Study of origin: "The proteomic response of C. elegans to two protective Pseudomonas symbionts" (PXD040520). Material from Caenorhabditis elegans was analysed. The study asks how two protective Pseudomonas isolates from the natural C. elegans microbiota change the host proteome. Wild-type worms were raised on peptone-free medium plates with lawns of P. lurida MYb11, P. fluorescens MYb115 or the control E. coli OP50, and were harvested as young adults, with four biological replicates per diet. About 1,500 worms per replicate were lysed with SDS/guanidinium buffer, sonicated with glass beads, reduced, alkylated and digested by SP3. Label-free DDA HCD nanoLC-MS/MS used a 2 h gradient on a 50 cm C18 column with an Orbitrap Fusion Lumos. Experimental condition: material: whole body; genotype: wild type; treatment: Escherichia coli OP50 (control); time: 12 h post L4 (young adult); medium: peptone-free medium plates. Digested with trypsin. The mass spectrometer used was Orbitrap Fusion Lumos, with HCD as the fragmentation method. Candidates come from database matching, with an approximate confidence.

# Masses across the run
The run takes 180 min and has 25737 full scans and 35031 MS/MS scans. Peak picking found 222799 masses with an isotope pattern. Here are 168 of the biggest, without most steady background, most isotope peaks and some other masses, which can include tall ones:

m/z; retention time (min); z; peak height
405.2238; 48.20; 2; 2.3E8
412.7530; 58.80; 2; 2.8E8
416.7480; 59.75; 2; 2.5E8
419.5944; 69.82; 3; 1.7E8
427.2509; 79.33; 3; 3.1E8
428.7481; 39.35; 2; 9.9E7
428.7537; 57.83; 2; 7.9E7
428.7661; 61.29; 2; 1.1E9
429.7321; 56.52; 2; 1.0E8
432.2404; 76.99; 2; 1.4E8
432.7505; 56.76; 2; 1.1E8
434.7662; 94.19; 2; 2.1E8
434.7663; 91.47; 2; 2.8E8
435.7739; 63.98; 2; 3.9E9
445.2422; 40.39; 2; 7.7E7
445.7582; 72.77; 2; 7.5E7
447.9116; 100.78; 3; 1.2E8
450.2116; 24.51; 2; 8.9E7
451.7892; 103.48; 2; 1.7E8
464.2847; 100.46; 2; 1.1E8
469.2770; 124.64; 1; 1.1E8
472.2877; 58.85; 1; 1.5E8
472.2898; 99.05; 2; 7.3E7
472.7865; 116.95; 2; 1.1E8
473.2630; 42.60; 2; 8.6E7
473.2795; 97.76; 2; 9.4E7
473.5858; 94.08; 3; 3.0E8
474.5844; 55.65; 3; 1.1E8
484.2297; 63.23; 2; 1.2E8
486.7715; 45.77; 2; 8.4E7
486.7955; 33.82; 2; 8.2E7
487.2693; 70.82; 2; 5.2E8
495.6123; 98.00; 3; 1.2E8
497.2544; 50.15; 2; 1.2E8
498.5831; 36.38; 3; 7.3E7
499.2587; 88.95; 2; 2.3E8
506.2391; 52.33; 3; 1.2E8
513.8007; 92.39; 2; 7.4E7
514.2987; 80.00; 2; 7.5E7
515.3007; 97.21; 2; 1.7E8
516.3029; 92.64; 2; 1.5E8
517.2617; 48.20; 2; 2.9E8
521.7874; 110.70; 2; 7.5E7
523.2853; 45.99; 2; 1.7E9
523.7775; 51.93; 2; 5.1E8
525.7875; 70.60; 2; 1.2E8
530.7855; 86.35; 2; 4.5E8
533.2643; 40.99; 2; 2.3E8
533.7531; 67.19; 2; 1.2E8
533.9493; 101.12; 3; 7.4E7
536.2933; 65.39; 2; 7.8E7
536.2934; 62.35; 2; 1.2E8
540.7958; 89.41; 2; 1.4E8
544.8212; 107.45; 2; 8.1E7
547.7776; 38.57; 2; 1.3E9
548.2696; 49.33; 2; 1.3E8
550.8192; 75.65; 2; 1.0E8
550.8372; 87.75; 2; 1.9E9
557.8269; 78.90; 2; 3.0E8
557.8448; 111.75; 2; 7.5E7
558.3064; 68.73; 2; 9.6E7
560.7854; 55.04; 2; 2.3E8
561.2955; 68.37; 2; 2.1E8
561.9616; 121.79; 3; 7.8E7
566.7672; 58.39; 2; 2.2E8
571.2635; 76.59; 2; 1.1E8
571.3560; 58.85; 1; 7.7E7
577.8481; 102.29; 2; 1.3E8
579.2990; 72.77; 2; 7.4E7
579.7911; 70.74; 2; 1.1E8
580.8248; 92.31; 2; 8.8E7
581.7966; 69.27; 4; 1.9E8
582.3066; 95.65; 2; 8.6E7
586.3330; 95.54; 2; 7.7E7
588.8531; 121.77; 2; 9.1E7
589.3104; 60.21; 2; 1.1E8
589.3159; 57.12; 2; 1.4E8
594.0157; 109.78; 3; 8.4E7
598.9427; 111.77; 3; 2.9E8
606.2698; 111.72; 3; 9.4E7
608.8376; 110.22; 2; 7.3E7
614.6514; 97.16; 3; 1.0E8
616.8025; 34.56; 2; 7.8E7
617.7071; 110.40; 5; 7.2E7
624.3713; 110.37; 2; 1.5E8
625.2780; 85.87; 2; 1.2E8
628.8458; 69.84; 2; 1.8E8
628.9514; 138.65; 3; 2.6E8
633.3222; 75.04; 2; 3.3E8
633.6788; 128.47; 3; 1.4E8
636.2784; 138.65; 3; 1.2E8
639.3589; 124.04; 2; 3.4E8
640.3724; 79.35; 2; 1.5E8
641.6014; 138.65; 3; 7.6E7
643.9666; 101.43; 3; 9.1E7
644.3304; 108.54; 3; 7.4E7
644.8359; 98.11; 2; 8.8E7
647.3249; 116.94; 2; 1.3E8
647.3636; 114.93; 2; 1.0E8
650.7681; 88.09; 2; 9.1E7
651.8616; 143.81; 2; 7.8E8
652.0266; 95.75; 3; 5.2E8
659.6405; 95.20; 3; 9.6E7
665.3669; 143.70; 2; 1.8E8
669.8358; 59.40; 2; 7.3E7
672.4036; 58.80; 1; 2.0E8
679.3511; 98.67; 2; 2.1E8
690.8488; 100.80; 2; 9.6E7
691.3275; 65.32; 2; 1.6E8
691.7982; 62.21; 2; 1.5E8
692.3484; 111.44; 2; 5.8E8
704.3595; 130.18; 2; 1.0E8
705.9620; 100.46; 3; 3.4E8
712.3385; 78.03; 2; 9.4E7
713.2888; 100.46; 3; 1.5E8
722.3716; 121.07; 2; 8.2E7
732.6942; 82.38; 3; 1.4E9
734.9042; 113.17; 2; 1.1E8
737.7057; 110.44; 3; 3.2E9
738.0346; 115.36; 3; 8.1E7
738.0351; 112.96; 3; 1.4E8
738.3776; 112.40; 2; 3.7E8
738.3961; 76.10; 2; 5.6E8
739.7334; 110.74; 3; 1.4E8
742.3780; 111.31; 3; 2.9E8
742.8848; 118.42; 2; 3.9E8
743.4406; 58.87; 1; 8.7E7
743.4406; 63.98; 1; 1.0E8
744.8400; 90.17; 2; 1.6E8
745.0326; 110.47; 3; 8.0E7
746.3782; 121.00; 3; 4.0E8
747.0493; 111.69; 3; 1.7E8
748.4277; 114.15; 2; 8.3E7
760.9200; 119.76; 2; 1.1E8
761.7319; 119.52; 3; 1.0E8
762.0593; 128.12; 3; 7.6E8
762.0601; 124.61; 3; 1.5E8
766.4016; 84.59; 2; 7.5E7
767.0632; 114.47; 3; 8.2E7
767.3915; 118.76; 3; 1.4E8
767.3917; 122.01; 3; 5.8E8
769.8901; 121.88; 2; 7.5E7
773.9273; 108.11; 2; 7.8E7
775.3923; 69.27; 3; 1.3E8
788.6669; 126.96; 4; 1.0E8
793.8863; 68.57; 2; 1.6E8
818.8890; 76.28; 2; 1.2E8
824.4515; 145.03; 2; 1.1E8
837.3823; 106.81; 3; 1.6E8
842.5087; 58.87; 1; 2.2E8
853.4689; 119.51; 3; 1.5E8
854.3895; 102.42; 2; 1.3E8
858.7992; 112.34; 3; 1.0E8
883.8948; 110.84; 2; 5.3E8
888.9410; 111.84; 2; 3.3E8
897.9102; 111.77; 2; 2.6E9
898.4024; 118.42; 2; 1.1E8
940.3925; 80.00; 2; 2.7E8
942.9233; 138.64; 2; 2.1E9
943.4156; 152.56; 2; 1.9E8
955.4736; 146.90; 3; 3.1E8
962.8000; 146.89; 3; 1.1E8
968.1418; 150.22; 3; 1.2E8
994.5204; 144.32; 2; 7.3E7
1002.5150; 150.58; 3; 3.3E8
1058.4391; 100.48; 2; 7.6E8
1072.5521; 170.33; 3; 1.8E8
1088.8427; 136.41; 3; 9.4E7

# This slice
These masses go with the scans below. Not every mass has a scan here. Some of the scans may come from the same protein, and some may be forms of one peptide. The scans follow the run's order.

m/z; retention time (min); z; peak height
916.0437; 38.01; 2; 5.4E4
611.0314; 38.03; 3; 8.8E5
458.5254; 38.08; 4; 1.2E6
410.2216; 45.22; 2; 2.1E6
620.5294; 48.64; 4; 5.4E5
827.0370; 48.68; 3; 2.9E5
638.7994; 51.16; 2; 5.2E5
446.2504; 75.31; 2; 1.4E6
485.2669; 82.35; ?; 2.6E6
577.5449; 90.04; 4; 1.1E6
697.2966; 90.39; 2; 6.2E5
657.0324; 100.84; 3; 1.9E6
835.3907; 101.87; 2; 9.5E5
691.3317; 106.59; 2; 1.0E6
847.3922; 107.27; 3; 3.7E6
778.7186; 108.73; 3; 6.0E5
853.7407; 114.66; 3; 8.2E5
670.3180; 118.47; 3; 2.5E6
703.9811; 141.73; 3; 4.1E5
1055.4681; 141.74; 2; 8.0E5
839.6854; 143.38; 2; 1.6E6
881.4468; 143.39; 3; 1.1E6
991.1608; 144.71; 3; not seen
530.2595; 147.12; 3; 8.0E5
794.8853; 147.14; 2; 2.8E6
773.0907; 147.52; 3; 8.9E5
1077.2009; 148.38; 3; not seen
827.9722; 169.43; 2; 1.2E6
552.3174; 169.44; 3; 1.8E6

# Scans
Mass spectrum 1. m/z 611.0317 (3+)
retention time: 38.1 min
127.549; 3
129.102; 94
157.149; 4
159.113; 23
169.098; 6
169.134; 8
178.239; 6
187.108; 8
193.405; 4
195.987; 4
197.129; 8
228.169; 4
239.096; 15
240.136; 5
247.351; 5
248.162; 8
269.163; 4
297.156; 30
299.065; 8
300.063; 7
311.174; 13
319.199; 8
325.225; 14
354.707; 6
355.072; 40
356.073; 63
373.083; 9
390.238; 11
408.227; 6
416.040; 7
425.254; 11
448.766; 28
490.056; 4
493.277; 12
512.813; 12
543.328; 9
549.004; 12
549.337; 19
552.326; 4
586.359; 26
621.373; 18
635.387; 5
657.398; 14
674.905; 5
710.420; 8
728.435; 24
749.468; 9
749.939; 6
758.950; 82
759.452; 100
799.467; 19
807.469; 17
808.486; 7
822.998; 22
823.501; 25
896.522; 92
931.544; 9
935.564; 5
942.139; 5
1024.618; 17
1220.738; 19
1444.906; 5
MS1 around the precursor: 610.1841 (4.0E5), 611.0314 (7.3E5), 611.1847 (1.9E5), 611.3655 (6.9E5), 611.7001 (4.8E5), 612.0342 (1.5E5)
Assigned peaks: 248.16 is y2; 319.20 is y3; 390.24 is y4; 586.36 is y6; 657.40 is y7; 728.44 is y8; 799.47 is y9; 896.52 is y10; 448.77 is y10^2; 1024.62 is y11; 512.81 is y11^2; 1220.74 is y13; 674.91 is y14^2; 710.42 is y15^2; 758.95 is y16^2; 823.00 is y17^2; 549.00 is y17^3; 187.11 is b2; 354.71 is b7^2; 807.47 is b8; 935.56 is b9; 129.10 is y1-H2O; 749.94 is y16-H2O^2; 169.10 is b2-H2O; 543.33 is b11-H2O^2; 159.11 is a2; 169.13 is int. PV-CO; 197.13 is int. PV; 240.14 is int. PAA; 297.16 is int. PAQ; 311.17 is int. PAAA; 325.23 is int. VKP; 408.23 is int. PAAAP; 425.25 is int. KPAQ; 493.28 is int. PAQPV; 621.37 is int. PAQPVK; 549.34 is y17^3+i; 759.45 is y16^2+i; 823.50 is y17^2+i
Likeliest peptide: SVKPAQPVKPAAAPVAATK
Confidence: 0.99
Runners-up: -
Source protein: Hyaluronan/mRNA-binding protein domain-containing protein (vig-1, H2KYR1)

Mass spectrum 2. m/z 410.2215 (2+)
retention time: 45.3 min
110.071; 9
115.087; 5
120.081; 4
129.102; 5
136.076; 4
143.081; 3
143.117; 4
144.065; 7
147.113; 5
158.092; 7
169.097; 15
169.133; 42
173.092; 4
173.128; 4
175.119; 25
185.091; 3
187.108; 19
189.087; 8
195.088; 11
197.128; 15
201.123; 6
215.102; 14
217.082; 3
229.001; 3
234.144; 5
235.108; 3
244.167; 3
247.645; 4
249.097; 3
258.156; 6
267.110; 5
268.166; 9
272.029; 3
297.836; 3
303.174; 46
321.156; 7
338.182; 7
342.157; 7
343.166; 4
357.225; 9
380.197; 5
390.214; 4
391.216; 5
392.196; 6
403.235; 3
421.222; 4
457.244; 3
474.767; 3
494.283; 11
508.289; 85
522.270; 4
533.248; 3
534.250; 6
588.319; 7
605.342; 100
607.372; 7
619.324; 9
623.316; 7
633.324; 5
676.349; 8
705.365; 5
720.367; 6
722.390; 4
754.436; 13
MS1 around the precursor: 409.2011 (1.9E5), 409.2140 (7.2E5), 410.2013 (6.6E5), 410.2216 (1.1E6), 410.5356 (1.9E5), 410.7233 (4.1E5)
Assigned peaks: 175.12 is y1; 338.18 is y2; 508.29 is y4; 605.34 is y5; 303.17 is y5^2; 720.37 is y6; 215.10 is b2; 158.09 is y1-NH3; 321.16 is y2-NH3; 392.20 is y3-NH3; 588.32 is y5-NH3; 187.11 is a2; 169.13 is int. PV-CO; 197.13 is int. PV; 235.11 is int. AY; 268.17 is int. PVA; 136.08 is Imm-Y
Likeliest peptide: VDPVAYR
Confidence: 0.95
Runners-up: -
Source protein: Probable glutamine--tRNA ligase (qars-1, O62431)

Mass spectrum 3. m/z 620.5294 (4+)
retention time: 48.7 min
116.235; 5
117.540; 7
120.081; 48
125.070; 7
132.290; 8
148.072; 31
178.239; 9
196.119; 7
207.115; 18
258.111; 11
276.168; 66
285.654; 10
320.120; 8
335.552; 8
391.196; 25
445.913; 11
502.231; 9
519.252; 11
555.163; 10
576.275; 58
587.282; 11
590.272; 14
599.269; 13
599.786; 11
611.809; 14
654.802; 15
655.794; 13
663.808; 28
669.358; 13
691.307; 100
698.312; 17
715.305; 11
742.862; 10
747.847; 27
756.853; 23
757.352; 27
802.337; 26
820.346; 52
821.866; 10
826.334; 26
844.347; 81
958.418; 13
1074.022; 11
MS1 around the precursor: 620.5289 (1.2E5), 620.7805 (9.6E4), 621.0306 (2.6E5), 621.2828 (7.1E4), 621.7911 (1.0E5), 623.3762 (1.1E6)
Assigned peaks: 276.17 is y2; 391.20 is y3; 519.25 is y4; 576.28 is y5; 691.31 is y6; 820.35 is y7; 715.31 is b6; 844.35 is b7; 663.81 is b11^2; 756.85 is b13^2; 502.23 is y4-NH3; 802.34 is y7-H2O; 826.33 is b7-H2O; 590.27 is b10-H2O^2; 654.80 is b11-H2O^2; 747.85 is b13-H2O^2; 258.11 is int. QE; 669.36 is int. PKQEVS; 120.08 is Imm-F; 757.35 is b13^2+i
Likeliest peptide: ENREGEEPKQEVSFEDGQDTR
Confidence: 0.99
Runners-up: -
Source protein: Hyaluronan/mRNA-binding protein domain-containing protein (vig-1, H2KYR1)

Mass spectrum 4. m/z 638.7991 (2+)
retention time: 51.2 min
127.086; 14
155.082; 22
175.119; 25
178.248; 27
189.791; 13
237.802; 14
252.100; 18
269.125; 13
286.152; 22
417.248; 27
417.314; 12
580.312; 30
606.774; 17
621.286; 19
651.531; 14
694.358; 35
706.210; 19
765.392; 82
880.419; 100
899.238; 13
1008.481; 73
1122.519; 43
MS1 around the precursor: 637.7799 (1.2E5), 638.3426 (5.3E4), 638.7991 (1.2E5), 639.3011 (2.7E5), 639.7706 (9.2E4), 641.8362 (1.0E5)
Assigned peaks: 175.12 is y1; 417.25 is y3; 580.31 is y4; 694.36 is y5; 765.39 is y6; 880.42 is y7; 1008.48 is y8; 1122.52 is y9; 155.08 is b2; 269.13 is b3; 286.15 is y2-H2O; 252.10 is b3-NH3; 127.09 is a2
Likeliest peptide: GPNQDANYLER
Confidence: 0.99
Runners-up: -
Source protein: BET1 homolog (nbet-1, G5EEU1)

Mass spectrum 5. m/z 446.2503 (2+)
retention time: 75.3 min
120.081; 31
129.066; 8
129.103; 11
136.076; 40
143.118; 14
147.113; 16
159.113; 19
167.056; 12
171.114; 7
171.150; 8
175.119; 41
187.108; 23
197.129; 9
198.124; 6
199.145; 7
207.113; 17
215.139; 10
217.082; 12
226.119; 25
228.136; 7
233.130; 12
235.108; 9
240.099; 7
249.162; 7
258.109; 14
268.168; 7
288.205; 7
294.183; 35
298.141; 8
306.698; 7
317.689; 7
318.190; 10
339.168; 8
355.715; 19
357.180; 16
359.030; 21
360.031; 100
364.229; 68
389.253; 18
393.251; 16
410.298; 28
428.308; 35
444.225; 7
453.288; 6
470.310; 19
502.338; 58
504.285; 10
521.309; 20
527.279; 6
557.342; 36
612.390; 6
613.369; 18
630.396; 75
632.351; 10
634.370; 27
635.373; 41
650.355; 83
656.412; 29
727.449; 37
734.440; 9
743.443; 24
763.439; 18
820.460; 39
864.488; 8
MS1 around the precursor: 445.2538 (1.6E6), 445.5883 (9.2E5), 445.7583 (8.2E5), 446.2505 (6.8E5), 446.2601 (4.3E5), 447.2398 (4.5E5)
Assigned peaks: 147.11 is y1; 294.18 is y2; 393.25 is y3; 521.31 is y4; 650.36 is y5; 763.44 is y6; 820.46 is y7; 129.07 is b2; 129.10 is y1-H2O; 504.29 is y4-NH3; 339.17 is int. EQV-H2O; 357.18 is int. EQV; 120.08 is Imm-F
Likeliest peptide: AGIEQVFK
Confidence: 0.99
Runners-up: -
Source protein: Ras-related GTP-binding protein C (ragc-1, G5EGB3)

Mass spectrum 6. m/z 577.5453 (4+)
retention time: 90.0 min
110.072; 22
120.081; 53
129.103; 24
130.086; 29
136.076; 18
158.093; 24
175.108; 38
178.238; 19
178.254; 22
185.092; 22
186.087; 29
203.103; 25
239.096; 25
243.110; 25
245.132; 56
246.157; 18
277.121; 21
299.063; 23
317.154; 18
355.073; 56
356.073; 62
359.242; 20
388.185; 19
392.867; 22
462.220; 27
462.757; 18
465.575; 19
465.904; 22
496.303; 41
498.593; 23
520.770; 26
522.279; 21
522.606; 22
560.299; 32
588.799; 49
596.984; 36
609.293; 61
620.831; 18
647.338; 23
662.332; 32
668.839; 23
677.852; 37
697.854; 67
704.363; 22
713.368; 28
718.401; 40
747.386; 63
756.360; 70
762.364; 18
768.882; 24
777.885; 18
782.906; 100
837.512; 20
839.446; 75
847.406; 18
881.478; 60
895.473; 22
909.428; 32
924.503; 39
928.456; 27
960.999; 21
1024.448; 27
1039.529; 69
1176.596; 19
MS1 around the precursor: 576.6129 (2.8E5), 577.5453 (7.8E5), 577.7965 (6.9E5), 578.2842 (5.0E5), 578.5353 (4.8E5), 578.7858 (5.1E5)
Assigned peaks: 246.16 is y2; 359.24 is y3; 496.30 is y4; 924.50 is y9; 462.76 is y9^2; 1039.53 is y10; 1176.60 is y11; 588.80 is y11^2; 392.87 is y11^3; 662.33 is y12^2; 697.85 is y13^2; 465.58 is y13^3; 747.39 is y14^2; 498.59 is y14^3; 782.91 is y15^2; 522.28 is y15^3; 839.45 is y16^2; 203.10 is b2; 388.19 is b4; 158.09 is y1-NH3; 185.09 is b2-H2O; 895.47 is b9-H2O; 175.11 is a2; 186.09 is int. NA; 243.11 is int. NQ; 110.07 is Imm-H; 120.08 is Imm-F
Likeliest peptide: TTNANQLAVAFHN(+0.98)GGSNIHIAR
Confidence: 0.99
Runners-up: -
Source protein: IgGFc_binding domain-containing protein (C12D12.1, H2KYQ3)

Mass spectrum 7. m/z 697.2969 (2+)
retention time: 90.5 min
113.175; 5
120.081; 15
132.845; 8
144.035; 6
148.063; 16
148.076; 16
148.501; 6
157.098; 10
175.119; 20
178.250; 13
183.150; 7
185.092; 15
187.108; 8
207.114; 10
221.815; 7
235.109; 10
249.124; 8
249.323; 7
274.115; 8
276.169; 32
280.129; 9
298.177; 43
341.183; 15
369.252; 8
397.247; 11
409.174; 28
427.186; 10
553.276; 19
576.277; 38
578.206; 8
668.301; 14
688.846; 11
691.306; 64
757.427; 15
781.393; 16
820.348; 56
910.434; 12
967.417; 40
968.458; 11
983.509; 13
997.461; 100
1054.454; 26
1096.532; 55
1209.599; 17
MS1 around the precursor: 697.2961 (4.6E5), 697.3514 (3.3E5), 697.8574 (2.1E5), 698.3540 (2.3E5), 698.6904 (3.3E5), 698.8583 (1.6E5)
Relative to scan 3, the neutral mass is about 1085.51 Da lighter. Recurring here: scan 3's y2, y5, y6 and y7.
Assigned peaks: 175.12 is y1; 276.17 is y2; 576.28 is y5; 691.31 is y6; 820.35 is y7; 967.42 is y8; 1054.45 is y9; 427.19 is b4; 409.17 is b4-H2O; 120.08 is Imm-F
Likeliest peptide: (-17.03)-QEVSFEDGQDTR
Confidence: 0.99
Runners-up: -
Source protein: Hyaluronan/mRNA-binding protein domain-containing protein (vig-1, H2KYR1)

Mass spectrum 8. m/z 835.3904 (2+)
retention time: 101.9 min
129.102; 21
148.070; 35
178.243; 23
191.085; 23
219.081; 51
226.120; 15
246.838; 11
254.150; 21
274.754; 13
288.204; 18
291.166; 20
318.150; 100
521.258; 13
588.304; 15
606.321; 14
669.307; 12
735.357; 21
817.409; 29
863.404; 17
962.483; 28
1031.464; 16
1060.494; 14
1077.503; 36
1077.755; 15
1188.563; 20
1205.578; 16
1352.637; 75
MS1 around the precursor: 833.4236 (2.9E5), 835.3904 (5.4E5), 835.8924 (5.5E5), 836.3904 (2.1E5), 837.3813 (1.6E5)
Assigned peaks: 291.17 is y3; 606.32 is y6; 735.36 is y7; 863.40 is y8; 962.48 is y9; 1077.50 is y10; 1205.58 is y11; 1352.64 is y12; 219.08 is b2; 318.15 is b3; 129.10 is y1-H2O; 588.30 is y6-H2O; 1060.49 is y10-NH3; 254.15 is b3-CH4SO; 191.09 is a2
Likeliest peptide: M(+15.99)AVFQDVQESIDGSK
Confidence: 0.99
Runners-up: -
Source protein: Protein Skeletor (CELE_F20D1.3, Q93535)

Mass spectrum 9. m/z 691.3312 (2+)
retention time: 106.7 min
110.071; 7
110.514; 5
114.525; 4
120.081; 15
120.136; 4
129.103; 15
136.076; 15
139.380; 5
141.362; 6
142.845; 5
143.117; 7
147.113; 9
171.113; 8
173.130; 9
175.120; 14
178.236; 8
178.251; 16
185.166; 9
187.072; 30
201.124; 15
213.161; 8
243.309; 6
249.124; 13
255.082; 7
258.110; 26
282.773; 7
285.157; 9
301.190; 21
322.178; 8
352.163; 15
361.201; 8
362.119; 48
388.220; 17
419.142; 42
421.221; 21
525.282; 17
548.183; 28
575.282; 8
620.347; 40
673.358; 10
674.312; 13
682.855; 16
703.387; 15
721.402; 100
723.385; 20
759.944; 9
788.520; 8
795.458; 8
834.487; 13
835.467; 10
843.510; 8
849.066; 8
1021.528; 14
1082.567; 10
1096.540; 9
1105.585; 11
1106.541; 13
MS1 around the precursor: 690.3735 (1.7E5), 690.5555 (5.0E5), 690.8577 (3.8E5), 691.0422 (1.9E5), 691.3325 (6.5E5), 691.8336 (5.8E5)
Assigned peaks: 147.11 is y1; 301.19 is y3; 388.22 is y4; 525.28 is y5; 721.40 is y7; 361.20 is y7^2; 834.49 is y8; 362.12 is b3; 419.14 is b4; 548.18 is b5; 129.10 is y1-H2O; 703.39 is y7-H2O; 258.11 is int. AGE; 421.22 is int. PVHS; 110.07 is Imm-H; 120.08 is Imm-F
Likeliest peptide: C(+39.99)FAGEIPVHSPGK
Confidence: 0.70
Runners-up: -
Source protein: Protein Skeletor (CELE_F20D1.3, Q93535), if the peptide is right

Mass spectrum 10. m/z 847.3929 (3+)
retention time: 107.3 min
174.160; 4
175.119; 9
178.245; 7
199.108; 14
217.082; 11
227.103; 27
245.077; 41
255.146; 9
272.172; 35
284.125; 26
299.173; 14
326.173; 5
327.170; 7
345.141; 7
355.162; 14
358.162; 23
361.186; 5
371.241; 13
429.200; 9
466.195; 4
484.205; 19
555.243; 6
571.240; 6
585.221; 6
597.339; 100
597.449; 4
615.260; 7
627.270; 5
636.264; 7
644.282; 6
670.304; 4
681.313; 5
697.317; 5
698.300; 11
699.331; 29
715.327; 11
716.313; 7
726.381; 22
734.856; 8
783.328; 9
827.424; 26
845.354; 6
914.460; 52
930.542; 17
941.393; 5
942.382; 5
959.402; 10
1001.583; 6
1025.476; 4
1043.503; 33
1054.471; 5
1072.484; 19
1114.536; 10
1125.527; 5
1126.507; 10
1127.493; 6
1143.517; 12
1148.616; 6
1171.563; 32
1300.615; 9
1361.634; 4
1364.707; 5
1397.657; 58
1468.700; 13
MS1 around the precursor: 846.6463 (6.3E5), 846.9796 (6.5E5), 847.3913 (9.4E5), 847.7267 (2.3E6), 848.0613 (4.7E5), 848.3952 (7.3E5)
Assigned peaks: 175.12 is y1; 272.17 is y2; 371.24 is y3; 597.34 is y5; 299.17 is y5^2; 726.38 is y6; 827.42 is y7; 914.46 is y8; 1043.50 is y9; 1114.54 is y10; 1171.56 is y11; 1300.62 is y12; 1397.66 is y13; 699.33 is y13^2; 1468.70 is y14; 734.86 is y14^2; 245.08 is b2; 358.16 is b3; 429.20 is b4; 615.26 is b6; 716.31 is b7; 845.35 is b8; 959.40 is b9; 1072.48 is b10; 1143.52 is b11; 255.15 is y2-NH3; 698.30 is b7-H2O; 941.39 is b9-H2O; 1054.47 is b10-H2O; 217.08 is a2; 199.11 is int. PE-CO; 227.10 is int. PE; 284.13 is int. PEG; 326.17 is int. PEV; 345.14 is int. TEN; 355.16 is int. APEG; 484.21 is int. PEGAE; 571.24 is int. PEGAES
Likeliest peptide: DELAGETENIAPEGAESTEPEVPR
Confidence: 0.99
Runners-up: -
Source protein: Hyaluronan/mRNA-binding protein domain-containing protein (vig-1, H2KYR1)

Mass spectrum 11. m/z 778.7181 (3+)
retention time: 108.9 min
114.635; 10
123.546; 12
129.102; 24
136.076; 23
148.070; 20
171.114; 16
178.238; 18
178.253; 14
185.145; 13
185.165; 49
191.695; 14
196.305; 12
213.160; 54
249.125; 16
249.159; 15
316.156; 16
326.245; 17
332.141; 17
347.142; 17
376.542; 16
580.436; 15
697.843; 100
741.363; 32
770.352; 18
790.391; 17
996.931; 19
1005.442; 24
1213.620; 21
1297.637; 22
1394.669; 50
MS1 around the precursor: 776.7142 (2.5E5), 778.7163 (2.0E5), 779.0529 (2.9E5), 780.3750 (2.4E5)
Assigned peaks: 790.39 is y8; 1297.64 is y12; 1394.67 is y13; 697.84 is y13^2; 741.36 is y14^2; 213.16 is b2; 326.25 is b3; 129.10 is y1-H2O; 185.17 is a2; 171.11 is int. AV; 136.08 is Imm-Y
Likeliest peptide: LVLYSNYSPPC(+57.02)IHAVDDAATK
Confidence: 0.90
Runners-up: -
Source protein: A-to-I RNA editing regulator adr-1 (adr-1, Q9U3D6)

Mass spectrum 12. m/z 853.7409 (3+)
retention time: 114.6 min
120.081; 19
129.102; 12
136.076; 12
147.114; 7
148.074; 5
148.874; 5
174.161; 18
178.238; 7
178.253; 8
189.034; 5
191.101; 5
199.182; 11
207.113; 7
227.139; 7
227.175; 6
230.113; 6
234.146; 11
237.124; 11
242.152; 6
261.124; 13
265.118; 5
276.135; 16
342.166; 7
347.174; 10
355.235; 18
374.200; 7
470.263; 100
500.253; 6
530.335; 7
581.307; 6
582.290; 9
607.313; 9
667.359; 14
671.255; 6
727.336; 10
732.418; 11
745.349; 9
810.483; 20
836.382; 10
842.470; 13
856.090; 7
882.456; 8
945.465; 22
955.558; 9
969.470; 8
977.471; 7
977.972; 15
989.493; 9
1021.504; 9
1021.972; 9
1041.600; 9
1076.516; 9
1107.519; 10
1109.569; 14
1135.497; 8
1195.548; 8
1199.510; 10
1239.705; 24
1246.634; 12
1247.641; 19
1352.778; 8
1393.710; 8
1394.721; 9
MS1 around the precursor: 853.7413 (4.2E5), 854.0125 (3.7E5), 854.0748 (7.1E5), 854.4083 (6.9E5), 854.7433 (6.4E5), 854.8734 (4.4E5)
Assigned peaks: 667.36 is y5; 882.46 is y7; 1109.57 is y9; 1246.63 is y10; 1393.71 is y11; 977.47 is y16^2; 276.14 is b3; 347.17 is b4; 120.08 is Imm-F; 977.97 is y16^2+i; 1247.64 is y10+i; 1394.72 is y11+i
Likeliest peptide: GAFAATSPSM(+15.99)TQFHNLNTPFFTR
Confidence: 0.90
Runners-up: -
Source protein: IgGFc_binding domain-containing protein (C12D12.1, H2KYQ3)

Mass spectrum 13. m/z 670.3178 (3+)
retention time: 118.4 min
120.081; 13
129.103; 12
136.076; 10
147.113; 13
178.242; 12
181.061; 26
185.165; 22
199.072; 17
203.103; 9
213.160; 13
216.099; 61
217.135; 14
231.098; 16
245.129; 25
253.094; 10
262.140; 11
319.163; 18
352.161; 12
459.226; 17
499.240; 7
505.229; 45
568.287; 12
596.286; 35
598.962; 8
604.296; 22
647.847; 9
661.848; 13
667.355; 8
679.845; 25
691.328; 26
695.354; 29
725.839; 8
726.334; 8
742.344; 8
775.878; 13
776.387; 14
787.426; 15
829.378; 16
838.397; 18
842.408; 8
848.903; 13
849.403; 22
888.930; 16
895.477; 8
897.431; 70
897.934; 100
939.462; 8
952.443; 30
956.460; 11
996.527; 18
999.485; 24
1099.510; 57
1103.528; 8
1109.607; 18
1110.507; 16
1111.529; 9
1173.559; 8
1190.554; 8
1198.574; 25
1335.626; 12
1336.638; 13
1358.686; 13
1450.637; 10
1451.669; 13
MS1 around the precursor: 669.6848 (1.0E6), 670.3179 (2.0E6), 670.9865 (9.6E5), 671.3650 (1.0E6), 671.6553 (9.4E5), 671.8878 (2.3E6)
Assigned peaks: 147.11 is y1; 262.14 is y2; 319.16 is y3; 505.23 is y5; 604.30 is y6; 691.33 is y7; 838.40 is y8; 952.44 is y9; 1099.51 is y10; 1198.57 is y11; 1335.63 is y12; 725.84 is y13^2; 848.90 is y15^2; 897.43 is y16^2; 216.10 is b2; 129.10 is y1-H2O; 888.93 is y16-NH3^2; 199.07 is b2-NH3; 217.14 is int. PF-CO; 245.13 is int. PF; 253.09 is int. DH; 352.16 is int. VDH; 459.23 is int. PFVD; 596.29 is int. PFVDH; 695.35 is int. PFVDHV; 120.08 is Imm-F; 726.33 is y13^2+i; 849.40 is y15^2+i; 897.93 is y16^2+i; 1336.64 is y12+i
Likeliest peptide: SQPFVDHVFNFSVGEGDK
Confidence: 0.99
Runners-up: -
Source protein: Ribosome biogenesis protein BRX1 homolog (K12H4.3, P34524)

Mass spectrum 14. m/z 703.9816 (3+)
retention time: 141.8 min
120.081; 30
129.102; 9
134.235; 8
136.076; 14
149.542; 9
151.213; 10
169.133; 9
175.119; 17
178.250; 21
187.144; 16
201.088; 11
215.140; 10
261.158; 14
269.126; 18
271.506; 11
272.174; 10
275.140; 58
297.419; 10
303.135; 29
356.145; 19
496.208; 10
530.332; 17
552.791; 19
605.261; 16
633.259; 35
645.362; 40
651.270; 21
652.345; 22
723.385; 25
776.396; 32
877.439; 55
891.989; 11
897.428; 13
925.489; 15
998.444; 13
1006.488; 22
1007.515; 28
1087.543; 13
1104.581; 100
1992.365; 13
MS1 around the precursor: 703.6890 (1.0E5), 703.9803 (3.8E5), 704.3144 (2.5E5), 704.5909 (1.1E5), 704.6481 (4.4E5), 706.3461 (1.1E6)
Assigned peaks: 175.12 is y1; 530.33 is y4; 645.36 is y5; 776.40 is y6; 877.44 is y7; 1006.49 is y8; 201.09 is b2; 496.21 is b5-H2O; 356.15 is int. PEE; 120.08 is Imm-F
Likeliest peptide: EASPEEFADGAETMDELLR
Confidence: 0.90
Runners-up: -
Source protein: Probable glutamine--tRNA ligase (qars-1, O62431)

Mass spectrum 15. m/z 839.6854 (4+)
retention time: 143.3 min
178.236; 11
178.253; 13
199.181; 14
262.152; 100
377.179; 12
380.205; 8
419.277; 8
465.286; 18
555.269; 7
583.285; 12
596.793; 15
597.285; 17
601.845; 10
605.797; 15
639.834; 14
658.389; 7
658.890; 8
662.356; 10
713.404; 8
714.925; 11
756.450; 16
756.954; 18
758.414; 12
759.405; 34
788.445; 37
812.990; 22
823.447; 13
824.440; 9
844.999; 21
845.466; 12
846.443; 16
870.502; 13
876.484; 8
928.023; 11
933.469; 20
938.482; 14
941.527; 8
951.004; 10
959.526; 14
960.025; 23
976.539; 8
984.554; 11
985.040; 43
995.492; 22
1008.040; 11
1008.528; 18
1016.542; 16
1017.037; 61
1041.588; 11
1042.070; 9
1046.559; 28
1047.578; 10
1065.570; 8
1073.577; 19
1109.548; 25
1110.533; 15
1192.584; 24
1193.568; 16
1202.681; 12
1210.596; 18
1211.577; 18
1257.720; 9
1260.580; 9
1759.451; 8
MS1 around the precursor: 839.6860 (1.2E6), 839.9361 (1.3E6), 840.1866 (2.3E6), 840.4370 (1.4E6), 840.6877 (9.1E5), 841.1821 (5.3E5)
Assigned peaks: no ion series assigned
Likeliest peptide: unidentified

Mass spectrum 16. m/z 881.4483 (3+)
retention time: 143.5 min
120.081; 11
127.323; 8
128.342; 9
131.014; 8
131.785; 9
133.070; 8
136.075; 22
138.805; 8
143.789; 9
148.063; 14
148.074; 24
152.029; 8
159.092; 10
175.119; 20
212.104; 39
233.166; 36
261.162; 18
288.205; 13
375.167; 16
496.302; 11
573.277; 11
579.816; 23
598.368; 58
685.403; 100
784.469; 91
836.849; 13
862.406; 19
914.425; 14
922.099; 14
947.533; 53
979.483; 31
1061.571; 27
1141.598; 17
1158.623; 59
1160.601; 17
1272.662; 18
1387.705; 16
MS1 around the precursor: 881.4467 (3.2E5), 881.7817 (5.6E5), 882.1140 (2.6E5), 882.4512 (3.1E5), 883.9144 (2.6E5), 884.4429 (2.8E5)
Assigned peaks: 175.12 is y1; 288.21 is y2; 598.37 is y5; 685.40 is y6; 784.47 is y7; 947.53 is y8; 1061.57 is y9; 1158.62 is y10; 579.82 is y10^2; 1272.66 is y11; 1387.71 is y12; 261.16 is b2; 979.48 is b10; 1141.60 is y10-NH3; 862.41 is b9-H2O; 233.17 is a2; 212.10 is int. NP; 375.17 is int. PNY; 120.08 is Imm-F; 136.08 is Imm-Y
Likeliest peptide: LFAGSFEGAVLYDNPNYVSPNVIR
Confidence: 0.99
Runners-up: -
Source protein: Ribosome biogenesis protein BRX1 homolog (K12H4.3, P34524)

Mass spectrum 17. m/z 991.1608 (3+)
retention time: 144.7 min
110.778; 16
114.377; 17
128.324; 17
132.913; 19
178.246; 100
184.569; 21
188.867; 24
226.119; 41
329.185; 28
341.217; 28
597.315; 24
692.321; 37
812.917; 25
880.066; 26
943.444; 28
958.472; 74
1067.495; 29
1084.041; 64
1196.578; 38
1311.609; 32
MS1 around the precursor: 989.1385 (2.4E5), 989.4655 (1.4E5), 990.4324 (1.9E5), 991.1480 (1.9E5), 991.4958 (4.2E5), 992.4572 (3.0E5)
Assigned peaks: 958.47 is y8; 1196.58 is y10; 1311.61 is y11; 1084.04 is y18^2; 692.32 is b6
Likeliest peptide: EASLQYIPQLQEFLDTHPNLTEEQK
Confidence: 0.60
Runners-up: -
Source protein: HMG box domain-containing protein (penr-1, O16487), if the peptide is right

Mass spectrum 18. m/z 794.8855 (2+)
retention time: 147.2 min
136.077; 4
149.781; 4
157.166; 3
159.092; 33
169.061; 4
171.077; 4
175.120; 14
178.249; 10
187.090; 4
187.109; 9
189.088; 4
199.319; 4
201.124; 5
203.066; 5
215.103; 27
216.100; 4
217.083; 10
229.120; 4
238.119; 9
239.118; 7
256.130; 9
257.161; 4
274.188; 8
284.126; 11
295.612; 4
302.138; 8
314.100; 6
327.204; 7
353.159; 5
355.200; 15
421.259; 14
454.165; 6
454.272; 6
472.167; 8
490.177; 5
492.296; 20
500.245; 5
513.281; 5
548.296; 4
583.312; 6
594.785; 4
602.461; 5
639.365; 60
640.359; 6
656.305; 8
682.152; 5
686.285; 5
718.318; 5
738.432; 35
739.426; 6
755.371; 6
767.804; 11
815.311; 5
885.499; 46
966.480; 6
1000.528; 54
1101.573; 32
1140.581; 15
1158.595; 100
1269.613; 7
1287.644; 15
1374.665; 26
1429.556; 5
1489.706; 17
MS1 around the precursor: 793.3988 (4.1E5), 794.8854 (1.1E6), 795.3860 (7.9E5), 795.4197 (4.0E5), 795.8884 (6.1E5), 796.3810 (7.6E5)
Assigned peaks: 175.12 is y1; 274.19 is y2; 421.26 is y3; 492.30 is y4; 639.37 is y5; 738.43 is y6; 885.50 is y7; 1000.53 is y8; 1101.57 is y9; 1158.60 is y10; 1287.64 is y11; 1374.67 is y12; 1489.71 is y13; 215.10 is b2; 302.14 is b3; 257.16 is y2-NH3; 1140.58 is y10-H2O; 1269.61 is y11-H2O; 284.13 is b3-H2O; 187.11 is a2; 189.09 is int. SE-CO; 203.07 is int. DS; 217.08 is int. SE
Likeliest peptide: VDSEGTDFVFAFVR
Confidence: 0.99
Runners-up: -
Source protein: IgGFc_binding domain-containing protein (C12D12.1, H2KYQ3)

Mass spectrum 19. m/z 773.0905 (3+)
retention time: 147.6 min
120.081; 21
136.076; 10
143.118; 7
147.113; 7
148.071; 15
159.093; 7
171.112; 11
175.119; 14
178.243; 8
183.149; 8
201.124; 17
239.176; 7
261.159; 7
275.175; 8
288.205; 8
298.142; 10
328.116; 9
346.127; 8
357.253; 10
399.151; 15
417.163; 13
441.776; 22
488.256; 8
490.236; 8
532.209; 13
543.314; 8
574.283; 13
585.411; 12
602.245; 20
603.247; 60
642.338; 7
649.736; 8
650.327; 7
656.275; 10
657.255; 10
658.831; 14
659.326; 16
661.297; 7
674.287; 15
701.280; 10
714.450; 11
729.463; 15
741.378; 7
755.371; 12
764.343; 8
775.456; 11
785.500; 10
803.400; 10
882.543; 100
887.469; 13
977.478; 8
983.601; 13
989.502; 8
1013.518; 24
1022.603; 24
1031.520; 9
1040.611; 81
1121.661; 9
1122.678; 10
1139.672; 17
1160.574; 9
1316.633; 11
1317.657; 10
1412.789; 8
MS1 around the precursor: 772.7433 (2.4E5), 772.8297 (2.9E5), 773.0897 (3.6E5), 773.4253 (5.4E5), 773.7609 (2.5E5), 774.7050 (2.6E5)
Assigned peaks: 175.12 is y1; 288.21 is y2; 585.41 is y5; 714.45 is y6; 785.50 is y7; 882.54 is y8; 441.78 is y8^2; 983.60 is y9; 1040.61 is y10; 1139.67 is y11; 171.11 is b2; 488.26 is b5; 887.47 is b10; 1031.52 is b12; 1022.60 is y10-H2O; 1121.66 is y11-H2O; 1412.79 is y14-H2O; 642.34 is b7-H2O; 1013.52 is b12-H2O; 1160.57 is b13-H2O; 143.12 is a2; 298.14 is int. PAE; 120.08 is Imm-F
Likeliest peptide: AVLGM(+15.99)TAGGIGSFVGTPAEIALIR
Confidence: 0.99
Runners-up: -
Source protein: Mitochondrial 2-oxoglutarate/malate carrier protein (misc-1, P90992)

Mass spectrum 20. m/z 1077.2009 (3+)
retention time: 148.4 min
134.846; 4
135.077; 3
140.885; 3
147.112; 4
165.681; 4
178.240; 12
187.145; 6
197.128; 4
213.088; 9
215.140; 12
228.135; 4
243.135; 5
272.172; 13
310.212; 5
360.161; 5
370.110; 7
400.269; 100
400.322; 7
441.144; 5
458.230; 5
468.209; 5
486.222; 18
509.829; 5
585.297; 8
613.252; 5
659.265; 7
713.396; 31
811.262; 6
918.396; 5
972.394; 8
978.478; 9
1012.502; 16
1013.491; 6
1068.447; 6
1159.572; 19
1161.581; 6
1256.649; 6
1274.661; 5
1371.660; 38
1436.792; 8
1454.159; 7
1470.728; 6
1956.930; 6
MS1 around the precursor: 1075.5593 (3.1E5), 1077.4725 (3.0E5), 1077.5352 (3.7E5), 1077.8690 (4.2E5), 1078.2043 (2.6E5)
Assigned peaks: 147.11 is y1; 400.27 is y3; 713.40 is y6; 458.23 is y8^2; 1012.50 is y9; 1159.57 is y10; 1371.66 is y12; 1470.73 is y13; 978.48 is y18^2; 215.14 is b2; 1161.58 is b10; 1274.66 is b11; 197.13 is b2-H2O; 310.21 is b3-H2O; 1256.65 is b11-H2O; 187.15 is a2; 213.09 is int. PD; 228.14 is int. LN; 243.14 is int. IE; 486.22 is int. PSSVD; 613.25 is int. PSDPTD; 659.27 is int. PDFPSD
Likeliest peptide: LTIENFSELNLPSSVDVPDFPSDPTDPRK
Confidence: 0.90
Runners-up: -
Source protein: Probable glutamine--tRNA ligase (qars-1, O62431)

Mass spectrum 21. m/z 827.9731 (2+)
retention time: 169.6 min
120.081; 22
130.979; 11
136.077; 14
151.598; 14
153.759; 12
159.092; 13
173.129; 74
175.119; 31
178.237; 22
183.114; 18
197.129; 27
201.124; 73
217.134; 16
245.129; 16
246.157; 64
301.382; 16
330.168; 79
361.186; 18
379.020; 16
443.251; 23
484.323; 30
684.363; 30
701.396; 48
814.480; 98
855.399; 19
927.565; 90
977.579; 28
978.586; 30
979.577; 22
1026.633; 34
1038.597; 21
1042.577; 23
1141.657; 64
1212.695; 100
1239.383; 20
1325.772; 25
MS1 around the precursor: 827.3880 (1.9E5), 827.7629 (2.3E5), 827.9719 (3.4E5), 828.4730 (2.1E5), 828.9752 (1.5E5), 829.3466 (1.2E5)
Assigned peaks: 175.12 is y1; 246.16 is y2; 361.19 is y3; 701.40 is y6; 814.48 is y7; 927.57 is y8; 1026.63 is y9; 1141.66 is y10; 1212.70 is y11; 1325.77 is y12; 201.12 is b2; 330.17 is b3; 443.25 is b4; 684.36 is y6-NH3; 183.11 is b2-H2O; 173.13 is a2
Likeliest peptide: TVEIADVIIQVLDAR
Confidence: 0.99
Runners-up: -
Source protein: Guanine nucleotide-binding protein-like 3 homolog (nst-1, Q21086)

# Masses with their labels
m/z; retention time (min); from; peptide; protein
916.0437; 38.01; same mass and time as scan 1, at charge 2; SVKPAQPVKPAAAPVAATK; vig-1
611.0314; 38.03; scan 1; SVKPAQPVKPAAAPVAATK; vig-1
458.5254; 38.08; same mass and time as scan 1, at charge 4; SVKPAQPVKPAAAPVAATK; vig-1
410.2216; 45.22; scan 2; VDPVAYR; qars-1
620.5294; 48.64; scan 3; ENREGEEPKQEVSFEDGQDTR; vig-1
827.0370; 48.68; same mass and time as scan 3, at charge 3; ENREGEEPKQEVSFEDGQDTR; vig-1
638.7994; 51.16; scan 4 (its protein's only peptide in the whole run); GPNQDANYLER; nbet-1 (rests on one peptide)
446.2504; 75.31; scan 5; AGIEQVFK; ragc-1
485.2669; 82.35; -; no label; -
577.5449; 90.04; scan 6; TTNANQLAVAFHN(+0.98)GGSNIHIAR; C12D12.1
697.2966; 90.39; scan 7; (-17.03)-QEVSFEDGQDTR; vig-1
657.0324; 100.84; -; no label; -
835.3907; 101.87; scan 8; M(+15.99)AVFQDVQESIDGSK; Protein Skeletor (Q93535)
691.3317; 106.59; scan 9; C(+39.99)FAGEIPVHSPGK (uncertain); Protein Skeletor (Q93535), if the peptide is right
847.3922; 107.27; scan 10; DELAGETENIAPEGAESTEPEVPR; vig-1
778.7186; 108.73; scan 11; LVLYSNYSPPC(+57.02)IHAVDDAATK; adr-1
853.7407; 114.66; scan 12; GAFAATSPSM(+15.99)TQFHNLNTPFFTR; C12D12.1
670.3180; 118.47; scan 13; SQPFVDHVFNFSVGEGDK; K12H4.3
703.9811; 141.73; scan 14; EASPEEFADGAETMDELLR; qars-1
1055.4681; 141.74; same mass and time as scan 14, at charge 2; EASPEEFADGAETMDELLR; qars-1
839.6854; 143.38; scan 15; no label; -
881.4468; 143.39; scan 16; LFAGSFEGAVLYDNPNYVSPNVIR; K12H4.3
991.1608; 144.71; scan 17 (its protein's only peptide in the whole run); EASLQYIPQLQEFLDTHPNLTEEQK (uncertain); penr-1, if the peptide is right (rests on one peptide)
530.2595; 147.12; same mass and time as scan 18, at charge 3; VDSEGTDFVFAFVR; C12D12.1
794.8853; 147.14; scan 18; VDSEGTDFVFAFVR; C12D12.1
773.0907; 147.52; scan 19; AVLGM(+15.99)TAGGIGSFVGTPAEIALIR; misc-1
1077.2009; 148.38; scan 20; LTIENFSELNLPSSVDVPDFPSDPTDPRK; qars-1
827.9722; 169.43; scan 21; TVEIADVIIQVLDAR; nst-1
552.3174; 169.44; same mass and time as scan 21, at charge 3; TVEIADVIIQVLDAR; nst-1

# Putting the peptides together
- Scans 1, 3, 7 and 10: 4 peptides of Hyaluronan/mRNA-binding protein domain-containing protein (vig-1, H2KYR1). These scans cover residues 45-63, 131-151 and 210-233 of its 378 residues.
- Scans 2, 14 and 20: 3 peptides of Probable glutamine--tRNA ligase (qars-1, O62431). These scans cover residues 214-232, 419-425 and 583-611 of its 786 residues.
- Scans 6, 12 and 18: 3 peptides of IgGFc_binding domain-containing protein (C12D12.1, H2KYQ3). These scans cover residues 20-33, 315-336 and 347-369 of its 825 residues.
- Scans 13 and 16: 2 peptides of Ribosome biogenesis protein BRX1 homolog (K12H4.3, P34524). These scans cover residues 201-218 and 247-270 of its 352 residues.